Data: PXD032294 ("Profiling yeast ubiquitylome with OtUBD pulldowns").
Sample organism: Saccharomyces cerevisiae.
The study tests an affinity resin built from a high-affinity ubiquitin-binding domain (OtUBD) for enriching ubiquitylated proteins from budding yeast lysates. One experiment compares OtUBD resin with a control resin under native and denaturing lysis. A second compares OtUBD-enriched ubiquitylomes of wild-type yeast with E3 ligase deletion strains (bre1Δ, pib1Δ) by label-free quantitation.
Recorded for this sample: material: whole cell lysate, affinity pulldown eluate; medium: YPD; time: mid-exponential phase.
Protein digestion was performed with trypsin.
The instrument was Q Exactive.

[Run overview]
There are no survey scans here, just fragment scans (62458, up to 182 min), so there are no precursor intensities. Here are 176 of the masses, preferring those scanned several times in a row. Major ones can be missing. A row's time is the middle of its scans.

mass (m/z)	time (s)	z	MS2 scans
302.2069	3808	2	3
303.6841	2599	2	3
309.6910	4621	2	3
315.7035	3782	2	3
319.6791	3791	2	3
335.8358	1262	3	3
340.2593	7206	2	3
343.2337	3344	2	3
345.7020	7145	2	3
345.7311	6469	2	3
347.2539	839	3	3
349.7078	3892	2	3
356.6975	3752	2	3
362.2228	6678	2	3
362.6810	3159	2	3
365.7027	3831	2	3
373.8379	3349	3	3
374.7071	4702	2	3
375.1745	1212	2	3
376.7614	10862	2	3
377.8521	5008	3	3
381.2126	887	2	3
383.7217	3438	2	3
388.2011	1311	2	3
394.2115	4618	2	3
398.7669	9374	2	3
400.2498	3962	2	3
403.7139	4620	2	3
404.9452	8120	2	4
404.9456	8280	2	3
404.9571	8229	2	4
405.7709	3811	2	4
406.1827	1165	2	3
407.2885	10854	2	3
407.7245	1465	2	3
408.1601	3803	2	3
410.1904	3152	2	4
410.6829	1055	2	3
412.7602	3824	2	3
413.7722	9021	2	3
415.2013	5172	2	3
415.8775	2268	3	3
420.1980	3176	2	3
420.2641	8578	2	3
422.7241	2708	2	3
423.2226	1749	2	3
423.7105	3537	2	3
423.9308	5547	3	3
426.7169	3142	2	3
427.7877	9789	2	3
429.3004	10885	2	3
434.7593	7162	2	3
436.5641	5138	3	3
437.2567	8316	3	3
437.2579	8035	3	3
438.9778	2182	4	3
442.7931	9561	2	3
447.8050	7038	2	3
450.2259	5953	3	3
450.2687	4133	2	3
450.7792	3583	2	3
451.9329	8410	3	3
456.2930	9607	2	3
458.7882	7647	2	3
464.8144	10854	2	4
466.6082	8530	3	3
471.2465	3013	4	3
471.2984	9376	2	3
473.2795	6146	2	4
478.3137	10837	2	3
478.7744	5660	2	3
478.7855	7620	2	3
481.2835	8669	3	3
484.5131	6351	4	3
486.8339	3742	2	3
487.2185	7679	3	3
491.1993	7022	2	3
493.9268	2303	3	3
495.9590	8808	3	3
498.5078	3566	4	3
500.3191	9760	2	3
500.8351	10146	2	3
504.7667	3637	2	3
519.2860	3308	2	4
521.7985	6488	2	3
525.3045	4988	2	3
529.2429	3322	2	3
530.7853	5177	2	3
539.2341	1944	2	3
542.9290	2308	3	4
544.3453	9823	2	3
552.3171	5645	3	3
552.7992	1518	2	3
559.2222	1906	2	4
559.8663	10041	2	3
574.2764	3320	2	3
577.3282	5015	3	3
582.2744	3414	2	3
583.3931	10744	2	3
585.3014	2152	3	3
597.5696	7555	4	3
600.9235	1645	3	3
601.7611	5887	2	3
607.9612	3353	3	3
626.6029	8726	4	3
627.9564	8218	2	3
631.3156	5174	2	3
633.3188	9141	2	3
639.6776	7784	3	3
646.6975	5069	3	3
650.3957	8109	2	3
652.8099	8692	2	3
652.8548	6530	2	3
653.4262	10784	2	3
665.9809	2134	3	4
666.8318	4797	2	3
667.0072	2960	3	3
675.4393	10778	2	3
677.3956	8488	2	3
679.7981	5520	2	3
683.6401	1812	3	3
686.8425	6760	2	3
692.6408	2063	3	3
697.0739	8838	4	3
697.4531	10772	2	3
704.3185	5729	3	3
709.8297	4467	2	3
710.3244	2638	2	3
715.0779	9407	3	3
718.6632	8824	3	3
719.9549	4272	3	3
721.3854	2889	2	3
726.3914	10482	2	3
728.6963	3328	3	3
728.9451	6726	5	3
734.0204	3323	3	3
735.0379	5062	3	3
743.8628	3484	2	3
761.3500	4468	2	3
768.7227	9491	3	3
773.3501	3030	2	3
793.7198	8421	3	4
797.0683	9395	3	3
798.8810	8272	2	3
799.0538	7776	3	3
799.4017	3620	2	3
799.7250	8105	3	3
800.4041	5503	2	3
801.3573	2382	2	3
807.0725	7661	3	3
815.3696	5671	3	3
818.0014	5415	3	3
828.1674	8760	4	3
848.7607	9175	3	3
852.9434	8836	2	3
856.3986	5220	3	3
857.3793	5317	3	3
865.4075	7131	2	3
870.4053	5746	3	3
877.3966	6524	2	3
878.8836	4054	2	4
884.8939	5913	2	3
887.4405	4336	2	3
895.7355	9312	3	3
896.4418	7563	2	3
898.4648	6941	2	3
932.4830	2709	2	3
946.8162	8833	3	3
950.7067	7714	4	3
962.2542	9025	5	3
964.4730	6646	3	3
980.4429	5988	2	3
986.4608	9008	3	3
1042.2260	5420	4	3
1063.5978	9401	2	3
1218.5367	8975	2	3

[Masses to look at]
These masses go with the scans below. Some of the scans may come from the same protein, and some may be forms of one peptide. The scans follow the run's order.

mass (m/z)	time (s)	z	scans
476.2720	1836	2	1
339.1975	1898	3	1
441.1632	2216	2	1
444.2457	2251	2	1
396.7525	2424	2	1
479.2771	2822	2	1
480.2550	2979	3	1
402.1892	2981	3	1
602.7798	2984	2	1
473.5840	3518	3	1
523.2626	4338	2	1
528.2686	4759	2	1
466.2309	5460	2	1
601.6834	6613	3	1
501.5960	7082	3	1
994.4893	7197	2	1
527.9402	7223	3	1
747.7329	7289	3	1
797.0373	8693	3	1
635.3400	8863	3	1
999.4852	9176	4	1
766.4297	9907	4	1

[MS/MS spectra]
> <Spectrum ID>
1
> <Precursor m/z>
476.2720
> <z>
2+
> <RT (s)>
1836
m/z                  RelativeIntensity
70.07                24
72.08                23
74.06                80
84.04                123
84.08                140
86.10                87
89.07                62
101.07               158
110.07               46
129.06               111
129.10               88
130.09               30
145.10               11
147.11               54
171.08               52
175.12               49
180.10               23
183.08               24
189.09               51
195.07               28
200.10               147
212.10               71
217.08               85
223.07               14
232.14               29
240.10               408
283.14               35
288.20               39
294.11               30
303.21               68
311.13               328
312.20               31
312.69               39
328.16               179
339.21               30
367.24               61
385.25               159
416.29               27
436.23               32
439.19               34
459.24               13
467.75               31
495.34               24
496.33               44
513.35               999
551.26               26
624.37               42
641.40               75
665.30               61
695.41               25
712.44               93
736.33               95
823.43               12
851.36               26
Fragment matches: y4 513.35; b2 240.10; b3 311.13; internal-QAQ 328.16; imm. Q 101.07; internal-QA 200.10; imm. K-NH3 84.08; a1 84.04; y6 712.44; y1-H2O 129.10; imm. L/I 86.10; y5 641.40; a2 212.10; y2 303.21; internal-PLR 367.24; y1 147.11; y5-NH3 624.37; y5-NH3++ 312.69; a3 283.14; b4 439.19; parent-NH3++ 467.75; b3-NH3 294.11; y1-NH3 130.09; y3 416.29; y6-NH3 695.41; imm. P 70.07; y4-H2O 495.34; b2-NH3 223.07
Call: [Gln->pyro-Glu]-QQAQPLRK [near certain, 99%]
Further peaks fit a co-eluting peptide: TDANDNFR (2+), giving y1 175.12; b2 217.08; y3 436.23; y4 551.26; y5 665.30; y6 736.33; y7 851.36

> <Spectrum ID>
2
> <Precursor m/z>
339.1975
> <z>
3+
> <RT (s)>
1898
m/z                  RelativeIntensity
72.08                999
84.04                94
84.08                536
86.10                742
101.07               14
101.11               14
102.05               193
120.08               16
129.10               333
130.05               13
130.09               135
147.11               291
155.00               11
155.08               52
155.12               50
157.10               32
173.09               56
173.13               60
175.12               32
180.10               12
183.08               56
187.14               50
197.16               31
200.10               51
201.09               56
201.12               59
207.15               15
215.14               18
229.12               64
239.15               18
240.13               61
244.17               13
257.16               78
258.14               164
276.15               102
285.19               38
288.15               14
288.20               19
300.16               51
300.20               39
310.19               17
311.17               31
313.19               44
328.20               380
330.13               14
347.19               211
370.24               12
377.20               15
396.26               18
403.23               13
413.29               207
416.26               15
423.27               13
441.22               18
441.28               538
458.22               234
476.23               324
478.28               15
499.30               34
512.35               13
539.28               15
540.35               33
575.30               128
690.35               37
Fragment matches: imm. V 72.08; imm. L/I 86.10; b5 441.28; imm. K-NH3 84.08; b4 328.20; y1-H2O 129.10; y4 476.23; y1 147.11; y4-H2O 458.22; y3 347.19; a5 413.29; imm. E 102.05; y2-H2O 258.14; y1-NH3 130.09; y5 575.30; y2 276.15; imm. E-H2O 84.04; b3 257.16; internal-VE 229.12; b3-NH3 240.13; internal-VE-CO 201.12; internal-EA-CO 173.09; internal-EA-H2O 183.08; internal-EA 201.09; internal-VEA 300.16; internal-GAA 200.10; internal-GAAI 313.19; a4 300.20; b6 540.35; b4-NH3 311.17; b3-H2O 239.15; b4-H2O 310.19; b3-H2O++ 120.08; a1 101.11; y5++ 288.15; internal-EAE 330.13; b5-H2O 423.27; a6 512.35
Call: KGAAIVEAEK [near certain, 99%]

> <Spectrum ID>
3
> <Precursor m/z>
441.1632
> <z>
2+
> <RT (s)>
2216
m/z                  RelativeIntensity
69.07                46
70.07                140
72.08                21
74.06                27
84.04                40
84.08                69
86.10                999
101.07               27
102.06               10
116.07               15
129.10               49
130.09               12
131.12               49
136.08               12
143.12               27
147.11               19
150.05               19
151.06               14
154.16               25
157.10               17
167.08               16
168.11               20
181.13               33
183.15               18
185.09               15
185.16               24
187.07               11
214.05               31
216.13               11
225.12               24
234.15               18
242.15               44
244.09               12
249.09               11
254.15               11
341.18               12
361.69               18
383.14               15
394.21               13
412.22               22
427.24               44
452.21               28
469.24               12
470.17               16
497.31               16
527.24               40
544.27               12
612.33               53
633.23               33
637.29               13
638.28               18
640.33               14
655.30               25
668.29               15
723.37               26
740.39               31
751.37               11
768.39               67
Fragment matches: imm. K-NH3 84.08; y1-H2O 129.10; y5 633.23; a1 74.06; y1 147.11; y2 234.15; y4 470.17; b2-CH4SO 185.09; y3 383.14; imm. Y 136.08; y1-NH3 130.09; y2-H2O 216.13; b2 249.09
Call: TM[Oxidation]YSC[Methylthio]SK [very likely, 90%]

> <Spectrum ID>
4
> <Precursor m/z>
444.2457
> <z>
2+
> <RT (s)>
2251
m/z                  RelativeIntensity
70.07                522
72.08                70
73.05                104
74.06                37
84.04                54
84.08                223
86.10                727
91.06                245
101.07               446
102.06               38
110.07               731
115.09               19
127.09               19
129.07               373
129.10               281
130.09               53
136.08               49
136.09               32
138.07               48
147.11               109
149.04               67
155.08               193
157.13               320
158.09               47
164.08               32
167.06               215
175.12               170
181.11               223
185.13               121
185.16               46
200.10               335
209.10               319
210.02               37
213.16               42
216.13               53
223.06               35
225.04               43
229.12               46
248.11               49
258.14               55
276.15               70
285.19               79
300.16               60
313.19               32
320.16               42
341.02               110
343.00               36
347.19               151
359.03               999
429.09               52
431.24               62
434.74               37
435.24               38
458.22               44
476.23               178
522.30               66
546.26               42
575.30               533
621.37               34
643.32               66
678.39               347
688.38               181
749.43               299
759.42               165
Compared with scan 2, the neutral mass is about 128.09 Da lighter. The peaks in common include that scan's y1, y2, y3, y4 and y5. Shifted by that mass: scan 2's b3 to 129.07 (b2 here), b4 to 200.10 (b3 here), b5 to 313.19 (b4 here).
Fragment matches: imm. L/I 86.10; y5 575.30; a2 101.07; b2 129.07; b3 200.10; y1-H2O 129.10; imm. K-NH3 84.08; y6 688.38; y4 476.23; y7 759.42; y3 347.19; y1 147.11; a4 285.19; imm. V 72.08; y2 276.15; internal-VEA 300.16; y2-H2O 258.14; imm. E-H2O 84.04; y1-NH3 130.09; y4-H2O 458.22; imm. E 102.06; parent-H2O++ 435.24; b4 313.19
Call: GAAIVEAEK [near certain, 99%]

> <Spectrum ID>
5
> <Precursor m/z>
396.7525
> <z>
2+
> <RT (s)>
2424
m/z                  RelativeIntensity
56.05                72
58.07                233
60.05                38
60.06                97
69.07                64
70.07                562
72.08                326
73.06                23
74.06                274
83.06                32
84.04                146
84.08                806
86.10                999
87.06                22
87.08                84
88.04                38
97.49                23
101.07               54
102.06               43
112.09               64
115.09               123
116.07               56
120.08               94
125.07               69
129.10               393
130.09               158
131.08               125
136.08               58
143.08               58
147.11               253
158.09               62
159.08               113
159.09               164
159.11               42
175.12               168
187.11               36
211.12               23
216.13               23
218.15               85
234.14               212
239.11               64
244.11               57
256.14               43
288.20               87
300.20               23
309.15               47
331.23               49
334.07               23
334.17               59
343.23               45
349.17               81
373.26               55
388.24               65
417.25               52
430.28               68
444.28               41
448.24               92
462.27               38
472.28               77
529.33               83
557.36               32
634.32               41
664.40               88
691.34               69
Fragment matches: imm. L/I 86.10; imm. K-NH3 84.08; y1-H2O 129.10; y1 147.11; y1-NH3 130.09; y6 664.40; y2 218.15; parent-NH3++ 388.24; internal-GYI 334.17; imm. Y 136.08; y3 331.23; b4 462.27
Call: KGYILAK [very likely, 90%]

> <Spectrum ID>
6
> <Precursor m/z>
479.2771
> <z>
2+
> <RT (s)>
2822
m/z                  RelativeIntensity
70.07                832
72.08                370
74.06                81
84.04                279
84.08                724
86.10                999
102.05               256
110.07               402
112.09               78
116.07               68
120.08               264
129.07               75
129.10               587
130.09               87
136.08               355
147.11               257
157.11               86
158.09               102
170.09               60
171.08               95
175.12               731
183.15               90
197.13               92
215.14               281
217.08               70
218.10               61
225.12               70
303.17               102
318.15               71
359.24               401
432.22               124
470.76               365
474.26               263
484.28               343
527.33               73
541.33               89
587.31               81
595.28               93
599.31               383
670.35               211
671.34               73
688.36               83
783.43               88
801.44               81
Fragment matches: imm. L/I 86.10; y1 175.12; y3 359.24; b5 599.31; imm. V 72.08; parent-NH3++ 470.76; b4 484.28; y4 474.26; b6 670.35; y1-NH3 158.09; b7 783.43; y1-H2O 157.11; y6 688.36; y7 801.44; imm. R-NH3 112.09; y6-NH3 671.34
Call: RIVDDALR [near certain, 99%]

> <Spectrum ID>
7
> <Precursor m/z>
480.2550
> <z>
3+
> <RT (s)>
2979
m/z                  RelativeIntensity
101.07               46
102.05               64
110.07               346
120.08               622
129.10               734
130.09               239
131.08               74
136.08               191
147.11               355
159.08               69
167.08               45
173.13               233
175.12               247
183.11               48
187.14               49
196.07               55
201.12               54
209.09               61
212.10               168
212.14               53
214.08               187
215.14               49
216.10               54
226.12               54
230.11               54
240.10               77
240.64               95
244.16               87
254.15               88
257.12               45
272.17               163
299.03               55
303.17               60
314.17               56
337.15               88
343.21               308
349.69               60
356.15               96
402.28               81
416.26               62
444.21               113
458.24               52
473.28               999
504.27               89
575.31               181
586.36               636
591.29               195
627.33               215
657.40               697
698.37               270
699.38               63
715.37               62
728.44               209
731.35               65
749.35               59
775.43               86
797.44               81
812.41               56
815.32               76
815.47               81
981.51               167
Fragment matches: imm. F 120.08; imm. H 110.07; y3 343.21; y6 698.37; y1 175.12; y5 627.33; y9 981.51; y2 272.17; y4++ 240.64; y7 797.44; y6++ 349.69; y5++ 314.17; b8 812.41; b2-H2O 212.14; b4 458.24
Call: KTNNPSVAFHAPR [near certain, 99%]

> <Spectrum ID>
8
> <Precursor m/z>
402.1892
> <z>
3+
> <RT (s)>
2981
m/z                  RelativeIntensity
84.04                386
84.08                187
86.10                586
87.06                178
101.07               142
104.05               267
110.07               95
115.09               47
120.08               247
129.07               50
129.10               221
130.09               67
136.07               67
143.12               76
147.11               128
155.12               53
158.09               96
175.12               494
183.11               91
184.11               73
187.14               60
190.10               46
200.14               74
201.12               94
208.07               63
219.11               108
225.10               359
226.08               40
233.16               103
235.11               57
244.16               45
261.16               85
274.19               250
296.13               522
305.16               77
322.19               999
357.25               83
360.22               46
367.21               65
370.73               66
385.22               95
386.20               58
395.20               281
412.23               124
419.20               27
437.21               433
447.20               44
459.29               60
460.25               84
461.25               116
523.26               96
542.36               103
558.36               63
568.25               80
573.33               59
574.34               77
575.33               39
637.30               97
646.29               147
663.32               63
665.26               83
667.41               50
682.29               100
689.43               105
Fragment matches: y2 322.19; b3 296.13; y1 175.12; y3 437.21; imm. Q-NH3 84.04; b2 225.10; b4 395.20; imm. M 104.05; imm. F 120.08; imm. N 87.06; imm. Q 101.07; y5 682.29; b6 637.30; y1-NH3 158.09; b5 523.26; imm. H 110.07; y5-NH3 665.26; y4 568.25; y2-NH3 305.16; a4 367.21; y3-H2O 419.20
Call: SHAVQNMDFR [near certain, 99%]

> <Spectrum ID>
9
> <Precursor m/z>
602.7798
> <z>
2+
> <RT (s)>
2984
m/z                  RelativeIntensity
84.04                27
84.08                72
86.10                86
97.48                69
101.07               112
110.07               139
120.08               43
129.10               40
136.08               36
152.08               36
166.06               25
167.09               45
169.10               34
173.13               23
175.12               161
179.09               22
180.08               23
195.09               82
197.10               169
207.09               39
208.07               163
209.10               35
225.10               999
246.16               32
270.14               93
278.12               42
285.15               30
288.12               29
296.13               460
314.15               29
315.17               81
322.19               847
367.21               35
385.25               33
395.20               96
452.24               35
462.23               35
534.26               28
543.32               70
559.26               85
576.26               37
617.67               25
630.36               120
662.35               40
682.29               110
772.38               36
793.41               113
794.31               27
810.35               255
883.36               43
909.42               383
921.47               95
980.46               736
The same neutral mass as scan 8, in a different charge state and at about the same time. Shared peaks include that scan's b2, b3, b4, y1, y2 and y5.
Fragment matches: b2 225.10; y2 322.19; y8 980.46; b3 296.13; y7 909.42; y6 810.35; a2 197.10; y1 175.12; imm. H 110.07; imm. Q 101.07; y5 682.29; b4 395.20; y9++ 559.26; imm. F 120.08; b8 883.36; b3-H2O 278.12; b2-H2O 207.09; internal-HA 209.10; a4 367.21; imm. Q-NH3 84.04
Call: SHAVQNMDFR [near certain, 99%]

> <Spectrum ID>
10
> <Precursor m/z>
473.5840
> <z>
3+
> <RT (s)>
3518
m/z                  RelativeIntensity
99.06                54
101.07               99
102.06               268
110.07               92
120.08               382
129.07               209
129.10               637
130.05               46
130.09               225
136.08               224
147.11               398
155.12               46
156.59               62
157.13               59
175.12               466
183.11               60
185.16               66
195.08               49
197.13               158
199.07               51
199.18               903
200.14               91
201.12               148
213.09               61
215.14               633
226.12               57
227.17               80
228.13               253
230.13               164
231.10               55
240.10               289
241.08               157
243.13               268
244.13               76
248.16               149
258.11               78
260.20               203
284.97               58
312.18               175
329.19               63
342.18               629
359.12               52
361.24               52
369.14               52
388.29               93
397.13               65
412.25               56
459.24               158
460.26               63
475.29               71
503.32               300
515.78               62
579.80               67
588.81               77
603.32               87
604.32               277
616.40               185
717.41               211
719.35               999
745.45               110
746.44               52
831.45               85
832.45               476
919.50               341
Fragment matches: y1-H2O 129.10; a2 215.14; y1 147.11; y8 919.50; y4 503.32; imm. E 102.06; b2 243.13; y1-NH3 130.09; y2 260.20; y5 616.40; imm. Q 101.07; y3 388.29; y10++ 588.81; y10-H2O++ 579.80; y8++ 460.26
Call: LEEQSSEIDKLK [near certain, 99%]

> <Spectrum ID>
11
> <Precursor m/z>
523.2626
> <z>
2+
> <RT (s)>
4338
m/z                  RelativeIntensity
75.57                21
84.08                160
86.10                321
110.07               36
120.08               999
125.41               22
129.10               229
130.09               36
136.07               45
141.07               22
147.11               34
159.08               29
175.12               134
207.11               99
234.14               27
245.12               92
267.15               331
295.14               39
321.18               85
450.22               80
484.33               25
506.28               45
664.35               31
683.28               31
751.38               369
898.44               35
Fragment matches: imm. F 120.08; y7 751.38; a2 267.15; imm. L/I 86.10; y1-H2O 129.10; imm. K-NH3 84.08; y3 321.18; y4 450.22; b2 295.14; y1-NH3 130.09; y8 898.44; y1 147.11; y6 664.35; y2 234.14
Call: FFSTIESSK [near certain, 99%]

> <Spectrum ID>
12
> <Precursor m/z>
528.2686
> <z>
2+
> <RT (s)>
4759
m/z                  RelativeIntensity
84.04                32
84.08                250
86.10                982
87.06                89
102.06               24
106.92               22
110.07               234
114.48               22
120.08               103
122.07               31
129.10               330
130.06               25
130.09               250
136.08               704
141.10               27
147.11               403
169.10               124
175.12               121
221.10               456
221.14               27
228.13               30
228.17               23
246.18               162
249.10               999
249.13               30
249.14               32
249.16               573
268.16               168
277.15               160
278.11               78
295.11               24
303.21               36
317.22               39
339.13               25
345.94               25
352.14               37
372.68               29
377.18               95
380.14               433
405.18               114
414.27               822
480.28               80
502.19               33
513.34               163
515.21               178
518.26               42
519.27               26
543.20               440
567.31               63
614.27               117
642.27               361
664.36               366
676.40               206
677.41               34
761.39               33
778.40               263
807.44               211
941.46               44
Fragment matches: b2 249.10; y4 414.27; imm. Y 136.08; a2 221.10; b4 543.20; b3 380.14; y1 147.11; b5 642.27; y1-H2O 129.10; imm. K-NH3 84.08; y1-NH3 130.09; imm. H 110.07; y7 807.44; y6 676.40; a4 515.21; internal-VPA 268.16; y5 513.34; y2 246.18; internal-PA 169.10; a5 614.27; y3 317.22; a3 352.14; a1 84.04; internal-PA-CO 141.10; internal-MY 295.11; y2-H2O 228.17
Call: [Gln->pyro-Glu]-QHMYVPAVK [near certain, 99%]

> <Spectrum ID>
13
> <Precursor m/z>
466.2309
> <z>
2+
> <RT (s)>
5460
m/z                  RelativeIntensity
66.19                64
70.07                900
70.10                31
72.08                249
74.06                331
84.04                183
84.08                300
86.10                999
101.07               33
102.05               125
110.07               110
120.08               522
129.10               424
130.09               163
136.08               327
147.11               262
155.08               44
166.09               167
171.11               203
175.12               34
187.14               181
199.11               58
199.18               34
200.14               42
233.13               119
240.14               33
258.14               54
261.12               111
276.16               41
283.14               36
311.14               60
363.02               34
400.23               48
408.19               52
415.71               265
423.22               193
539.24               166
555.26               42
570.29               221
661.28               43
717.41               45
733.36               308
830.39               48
Fragment matches: imm. P 70.07; imm. F 120.08; y1-H2O 129.10; a1 74.06; imm. Y 136.08; y5 733.36; imm. K-NH3 84.08; y6++ 415.71; y1 147.11; y4 570.29; a2 171.11; y3 423.22; imm. E-H2O 84.04; y1-NH3 130.09; imm. E 102.05; internal-PY-CO 233.13; internal-PY 261.12; internal-YF 311.14; b2 199.11; y2-H2O 258.14; internal-PYF 408.19; y6 830.39; internal-PYFF 555.26; y2 276.16; internal-YF-CO 283.14
Call: TPYFFEK [near certain, 99%]

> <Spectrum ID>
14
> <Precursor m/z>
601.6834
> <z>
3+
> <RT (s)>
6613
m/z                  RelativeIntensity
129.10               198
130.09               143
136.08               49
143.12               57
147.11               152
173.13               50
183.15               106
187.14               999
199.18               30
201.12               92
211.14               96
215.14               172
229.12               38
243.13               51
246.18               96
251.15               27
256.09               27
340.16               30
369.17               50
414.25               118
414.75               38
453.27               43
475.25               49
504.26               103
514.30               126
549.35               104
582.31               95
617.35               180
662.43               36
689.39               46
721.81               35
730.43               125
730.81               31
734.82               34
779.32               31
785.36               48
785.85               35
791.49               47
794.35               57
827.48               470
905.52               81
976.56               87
Fragment matches: y7 827.48; y1-H2O 129.10; y5 617.35; y1 147.11; y1-NH3 130.09; y6 730.43; y7++ 414.25; b5 549.35; y4 504.26; y2 246.18; internal-PLIEE 582.31; b9 976.56; b8 905.52; b7 791.49; b8++ 453.27; b6 662.43
Call: KGHLIIENAPLIEEVK [near certain, 99%]

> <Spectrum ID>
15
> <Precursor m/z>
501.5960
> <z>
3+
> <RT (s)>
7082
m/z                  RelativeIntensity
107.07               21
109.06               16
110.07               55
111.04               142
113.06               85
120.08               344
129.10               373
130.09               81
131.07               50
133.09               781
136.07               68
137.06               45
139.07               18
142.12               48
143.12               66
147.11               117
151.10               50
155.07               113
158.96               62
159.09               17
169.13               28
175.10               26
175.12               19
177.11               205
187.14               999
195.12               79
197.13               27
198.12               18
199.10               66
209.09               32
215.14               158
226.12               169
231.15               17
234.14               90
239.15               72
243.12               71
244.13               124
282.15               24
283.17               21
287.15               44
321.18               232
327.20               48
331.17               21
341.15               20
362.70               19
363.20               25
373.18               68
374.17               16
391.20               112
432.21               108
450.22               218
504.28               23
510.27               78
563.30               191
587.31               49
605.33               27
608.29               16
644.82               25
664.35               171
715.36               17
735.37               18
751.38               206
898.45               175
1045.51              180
Against scan 11, this peptide measures about 457.26 Da heavier. Recurring here: scan 11's y1, y2, y3, y4, y6, y7 and y8.
Fragment matches: a2 187.14; y1-H2O 129.10; imm. F 120.08; y3 321.18; y4 450.22; y7 751.38; y5 563.30; y9 1045.51; y8 898.45; y6 664.35; b2 215.14; internal-DK 244.13; y1 147.11; internal-DKF 391.20; y4-H2O 432.21; y2 234.14; y1-NH3 130.09; internal-KFFS 510.27; y10++ 587.31; b5 605.33; b2-H2O 197.13; y11++ 644.82; y5++ 282.15; internal-LDKF 504.28; b6-NH3 735.37; y2-NH3++ 109.06
Call: TLDKFFSTIESSK [near certain, 99%]

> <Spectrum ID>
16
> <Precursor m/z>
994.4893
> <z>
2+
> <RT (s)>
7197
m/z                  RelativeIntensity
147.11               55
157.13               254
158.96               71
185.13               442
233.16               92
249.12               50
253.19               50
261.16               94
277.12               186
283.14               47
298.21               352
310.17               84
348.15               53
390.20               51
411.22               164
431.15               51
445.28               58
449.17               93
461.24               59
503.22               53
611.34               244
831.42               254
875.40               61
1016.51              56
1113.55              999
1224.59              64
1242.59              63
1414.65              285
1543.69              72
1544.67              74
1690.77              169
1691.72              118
Fragment matches: y10 1113.55; b2 185.13; b3 298.21; y13 1414.65; a2 157.13; y7 831.42; y5 611.34; internal-FE 277.12; y15 1690.77; y3 411.22; internal-IF 261.16; internal-FEGD 449.17; internal-IF-CO 233.16; y2 310.17; y14 1543.69; y11-H2O 1224.59; y11 1242.59; b8 875.40; b4 445.28; y9 1016.51; y1 147.11; internal-PGQGY 503.22; internal-IFE 390.20; internal-FE-CO 249.12; internal-PGQ 283.14
Call: AIIFEGDEPGQGYSITYK [near certain, 99%]

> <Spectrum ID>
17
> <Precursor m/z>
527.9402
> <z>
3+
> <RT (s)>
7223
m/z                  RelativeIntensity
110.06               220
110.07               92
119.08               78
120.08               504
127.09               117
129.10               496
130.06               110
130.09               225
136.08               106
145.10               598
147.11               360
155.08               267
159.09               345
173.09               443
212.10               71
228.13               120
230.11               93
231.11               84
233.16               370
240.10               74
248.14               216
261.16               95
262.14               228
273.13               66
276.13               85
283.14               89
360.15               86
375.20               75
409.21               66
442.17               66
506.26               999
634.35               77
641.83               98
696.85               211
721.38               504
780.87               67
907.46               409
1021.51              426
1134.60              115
Fragment matches: y4 506.26; a2 145.10; imm. F 120.08; y6 721.38; y1-H2O 129.10; b2 173.09; y8 1021.51; y7 907.46; internal-FL-CO 233.16; y1 147.11; imm. W 159.09; b2-H2O 155.08; y2 262.14; y1-NH3 130.09; internal-QF-CO 248.14; y11-NH3++ 696.85; internal-LN 228.13; y9 1134.60; internal-FL 261.16; internal-TQ 230.11; b3-H2O 283.14; internal-PFD 360.15; internal-QF 276.13; y5 634.35; internal-FLN 375.20; internal-TQ-H2O 212.10; y3 409.21
Call: ATQFLNWSKPFDK [near certain, 99%]

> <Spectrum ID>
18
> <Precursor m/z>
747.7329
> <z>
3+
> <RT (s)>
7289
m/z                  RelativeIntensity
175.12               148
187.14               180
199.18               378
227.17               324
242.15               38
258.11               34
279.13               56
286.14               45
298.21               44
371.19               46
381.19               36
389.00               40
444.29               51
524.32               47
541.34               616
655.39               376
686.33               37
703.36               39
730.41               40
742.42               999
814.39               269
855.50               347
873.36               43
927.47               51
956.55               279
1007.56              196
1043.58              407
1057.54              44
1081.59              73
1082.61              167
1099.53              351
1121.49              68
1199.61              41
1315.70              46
Fragment matches: y7 742.42; y5 541.34; y10 1043.58; a2 199.18; y6 655.39; b11 1099.53; y8 855.50; b2 227.17; y9 956.55; b8 814.39; y1 175.12; b9 927.47; y4 444.29; y5-NH3 524.32; internal-LAGE 371.19; internal-LGD 286.14; b3 298.21; internal-QL 242.15; b7 686.33; internal-AGE 258.11
Call: ILAGESDQLGDVSTLSNPGIVR [very likely, 90%]

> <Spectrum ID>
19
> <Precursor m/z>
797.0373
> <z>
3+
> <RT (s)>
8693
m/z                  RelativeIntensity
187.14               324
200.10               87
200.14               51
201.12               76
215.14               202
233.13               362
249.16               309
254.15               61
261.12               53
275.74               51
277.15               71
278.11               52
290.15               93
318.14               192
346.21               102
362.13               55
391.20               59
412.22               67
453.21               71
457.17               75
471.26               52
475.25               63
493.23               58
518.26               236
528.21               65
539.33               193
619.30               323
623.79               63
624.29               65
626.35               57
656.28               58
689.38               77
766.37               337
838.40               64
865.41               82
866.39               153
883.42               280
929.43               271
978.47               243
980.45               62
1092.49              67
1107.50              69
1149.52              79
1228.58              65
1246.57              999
Fragment matches: y12 1246.57; internal-PY-CO 233.13; y8 766.37; y7 619.30; a2 249.16; b7 883.42; y9 929.43; y6 518.26; internal-YPG 318.14; b7-NH3 866.39; y4 346.21; internal-GAA 200.10; b7-H2O 865.41; y11 1149.52; y2-NH3 201.12; b2 277.15; y10 1092.49; y12++ isotope 624.29; y12++ 623.79; b4 493.23; b5 656.28; internal-PY 261.12; y2-H2O 200.14
Call: YLDTYLNPYPGYYFTGDGAAK [near certain, 99%]

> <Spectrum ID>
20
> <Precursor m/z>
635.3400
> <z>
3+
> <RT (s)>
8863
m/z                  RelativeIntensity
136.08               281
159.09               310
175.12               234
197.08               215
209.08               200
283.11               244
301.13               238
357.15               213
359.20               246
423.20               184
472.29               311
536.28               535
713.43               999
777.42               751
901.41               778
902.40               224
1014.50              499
Fragment matches: y7-CH4SO 713.43; b9 901.41; y7 777.42; y4 536.28; b10 1014.50; y4-CH4SO 472.29; imm. Y 136.08; y3-CH4SO 359.20; y1 175.12; y3 423.20
Call: GVQHSTAGYLLGALLTM[Oxidation]R [very likely, 90%]

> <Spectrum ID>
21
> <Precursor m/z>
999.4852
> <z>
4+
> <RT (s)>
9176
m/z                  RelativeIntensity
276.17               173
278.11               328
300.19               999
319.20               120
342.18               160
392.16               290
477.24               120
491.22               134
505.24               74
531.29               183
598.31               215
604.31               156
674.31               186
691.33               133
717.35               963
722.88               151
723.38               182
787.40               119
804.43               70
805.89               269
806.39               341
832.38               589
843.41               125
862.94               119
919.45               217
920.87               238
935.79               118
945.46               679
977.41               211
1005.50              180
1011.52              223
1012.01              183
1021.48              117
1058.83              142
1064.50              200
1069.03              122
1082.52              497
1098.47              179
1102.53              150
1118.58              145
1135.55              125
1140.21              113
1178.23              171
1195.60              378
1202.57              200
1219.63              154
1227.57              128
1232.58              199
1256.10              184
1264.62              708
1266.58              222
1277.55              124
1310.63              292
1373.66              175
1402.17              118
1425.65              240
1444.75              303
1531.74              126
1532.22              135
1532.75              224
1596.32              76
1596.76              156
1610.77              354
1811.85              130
Fragment matches: b3 300.19; y6 717.35; y22++ 1264.62; y8 945.46; y7 832.38; y9 1082.52; y10 1195.60; y14 1610.77; y14++ isotope 806.39; internal-YN 278.11; y11 1310.63; internal-YNN 392.16; y14++ 805.89; y12 1425.65; y18++ 1011.52; y16++ 919.45; y10++ 598.31; y28+++ 1064.50; y32+++ 1232.58; b6-NH3 674.31; y22-NH3++ 1256.10; y4 531.29; internal-FK 276.17; y31+++ 1178.23; internal-NNI 342.18; internal-VYNN 491.22; b6 691.33; y27++ 1531.74; y22+++ 843.41; y19++ 1069.03; b7-NH3 787.40; y24++ 1402.17; y27+++ 1021.48; y30+++ 1140.21; internal-YNNI 505.24; b7 804.43
Call: SIVYNNIEGSDFKPYMDALNIGKDDLHLDGELQDR [near certain, 99%]

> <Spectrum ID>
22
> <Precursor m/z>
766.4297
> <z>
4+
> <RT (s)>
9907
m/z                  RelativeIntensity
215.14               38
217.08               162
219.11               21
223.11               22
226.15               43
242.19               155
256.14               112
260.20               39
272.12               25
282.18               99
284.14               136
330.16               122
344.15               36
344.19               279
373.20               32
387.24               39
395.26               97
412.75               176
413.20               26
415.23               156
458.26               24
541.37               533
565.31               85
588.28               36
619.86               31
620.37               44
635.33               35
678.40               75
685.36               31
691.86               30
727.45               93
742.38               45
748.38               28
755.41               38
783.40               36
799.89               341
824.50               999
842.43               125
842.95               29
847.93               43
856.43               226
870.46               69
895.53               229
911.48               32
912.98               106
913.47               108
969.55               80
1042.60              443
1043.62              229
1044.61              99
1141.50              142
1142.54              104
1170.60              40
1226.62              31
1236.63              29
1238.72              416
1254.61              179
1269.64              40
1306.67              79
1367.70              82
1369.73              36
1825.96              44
Fragment matches: y7 824.50; y5 541.37; y9 1042.60; y11 1238.72; b15++ 799.89; internal-PVF 344.19; y8 895.53; b16++ 856.43; y7++ 412.75; b2 217.08; internal-PVFA 415.23; y2-H2O 242.19; internal-PW 284.14; b3 330.16; internal-PW-CO 256.14; b17++ 912.98; internal-PAL 282.18; internal-PALL 395.26; y6 727.45; internal-PWPAL 565.31; b8 870.46; b14++ 742.38; b16-NH3++ 847.93; internal-KP 226.15; b12 1269.64; b11 1170.60; y2 260.20; b7 755.41; b12++ 635.33; y11++ 619.86; internal-PSLD 413.20; internal-GDV 272.12; b4 458.26
Call: SELKPSLDKGDVVDDIIPVFAPWPALLK [very likely, 90%]

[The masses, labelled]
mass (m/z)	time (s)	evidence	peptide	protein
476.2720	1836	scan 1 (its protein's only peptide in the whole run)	[Gln->pyro-Glu]-QQAQPLRK	VRG4 (rests on one peptide)
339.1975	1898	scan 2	KGAAIVEAEK	YLR413W
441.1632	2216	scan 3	TM[Oxidation]YSC[Methylthio]SK	YLR413W
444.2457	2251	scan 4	GAAIVEAEK	YLR413W
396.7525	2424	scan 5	KGYILAK	RQC2
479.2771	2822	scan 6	RIVDDALR	ACS1
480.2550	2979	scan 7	KTNNPSVAFHAPR	ACS1
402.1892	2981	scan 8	SHAVQNMDFR	YLR413W
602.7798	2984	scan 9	SHAVQNMDFR	YLR413W
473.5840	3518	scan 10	LEEQSSEIDKLK	ACS1
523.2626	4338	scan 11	FFSTIESSK	RQC2
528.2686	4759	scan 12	[Gln->pyro-Glu]-QHMYVPAVK	YLR413W
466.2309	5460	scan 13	TPYFFEK	RQC2
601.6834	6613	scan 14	KGHLIIENAPLIEEVK	RQC2
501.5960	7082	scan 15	TLDKFFSTIESSK	RQC2
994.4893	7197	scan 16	AIIFEGDEPGQGYSITYK	ACS1
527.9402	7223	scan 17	ATQFLNWSKPFDK	ACS1
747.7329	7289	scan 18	ILAGESDQLGDVSTLSNPGIVR	ACS1
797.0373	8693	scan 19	YLDTYLNPYPGYYFTGDGAAK	ACS1
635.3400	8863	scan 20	GVQHSTAGYLLGALLTM[Oxidation]R	ACS1
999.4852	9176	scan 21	SIVYNNIEGSDFKPYMDALNIGKDDLHLDGELQDR	YLR413W
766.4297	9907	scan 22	SELKPSLDKGDVVDDIIPVFAPWPALLK	RQC2

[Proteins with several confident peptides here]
- Scans 2, 3, 4, 8, 9, 12 and 21: 6 peptides of Cell membrane protein YLR413W (YLR413W, Q06689). These scans cover residues 470-530 and 638-647 of its 675 residues.
- Scans 5, 11, 13, 14, 15 and 22: 6 peptides of Ribosome quality control complex subunit 2 (RQC2, Q12532). These scans cover residues 282-288, 336-348, 388-403, 570-576 and 922-949 of its 1038 residues.
- Scans 6, 7, 10, 16, 17, 18, 19 and 20: 8 peptides of Acetyl-coenzyme A synthetase 1 (ACS1, Q01574). These scans cover residues 11-22, 95-107, 150-167, 257-264, 277-289, 329-346, 543-563 and 684-705 of its 713 residues.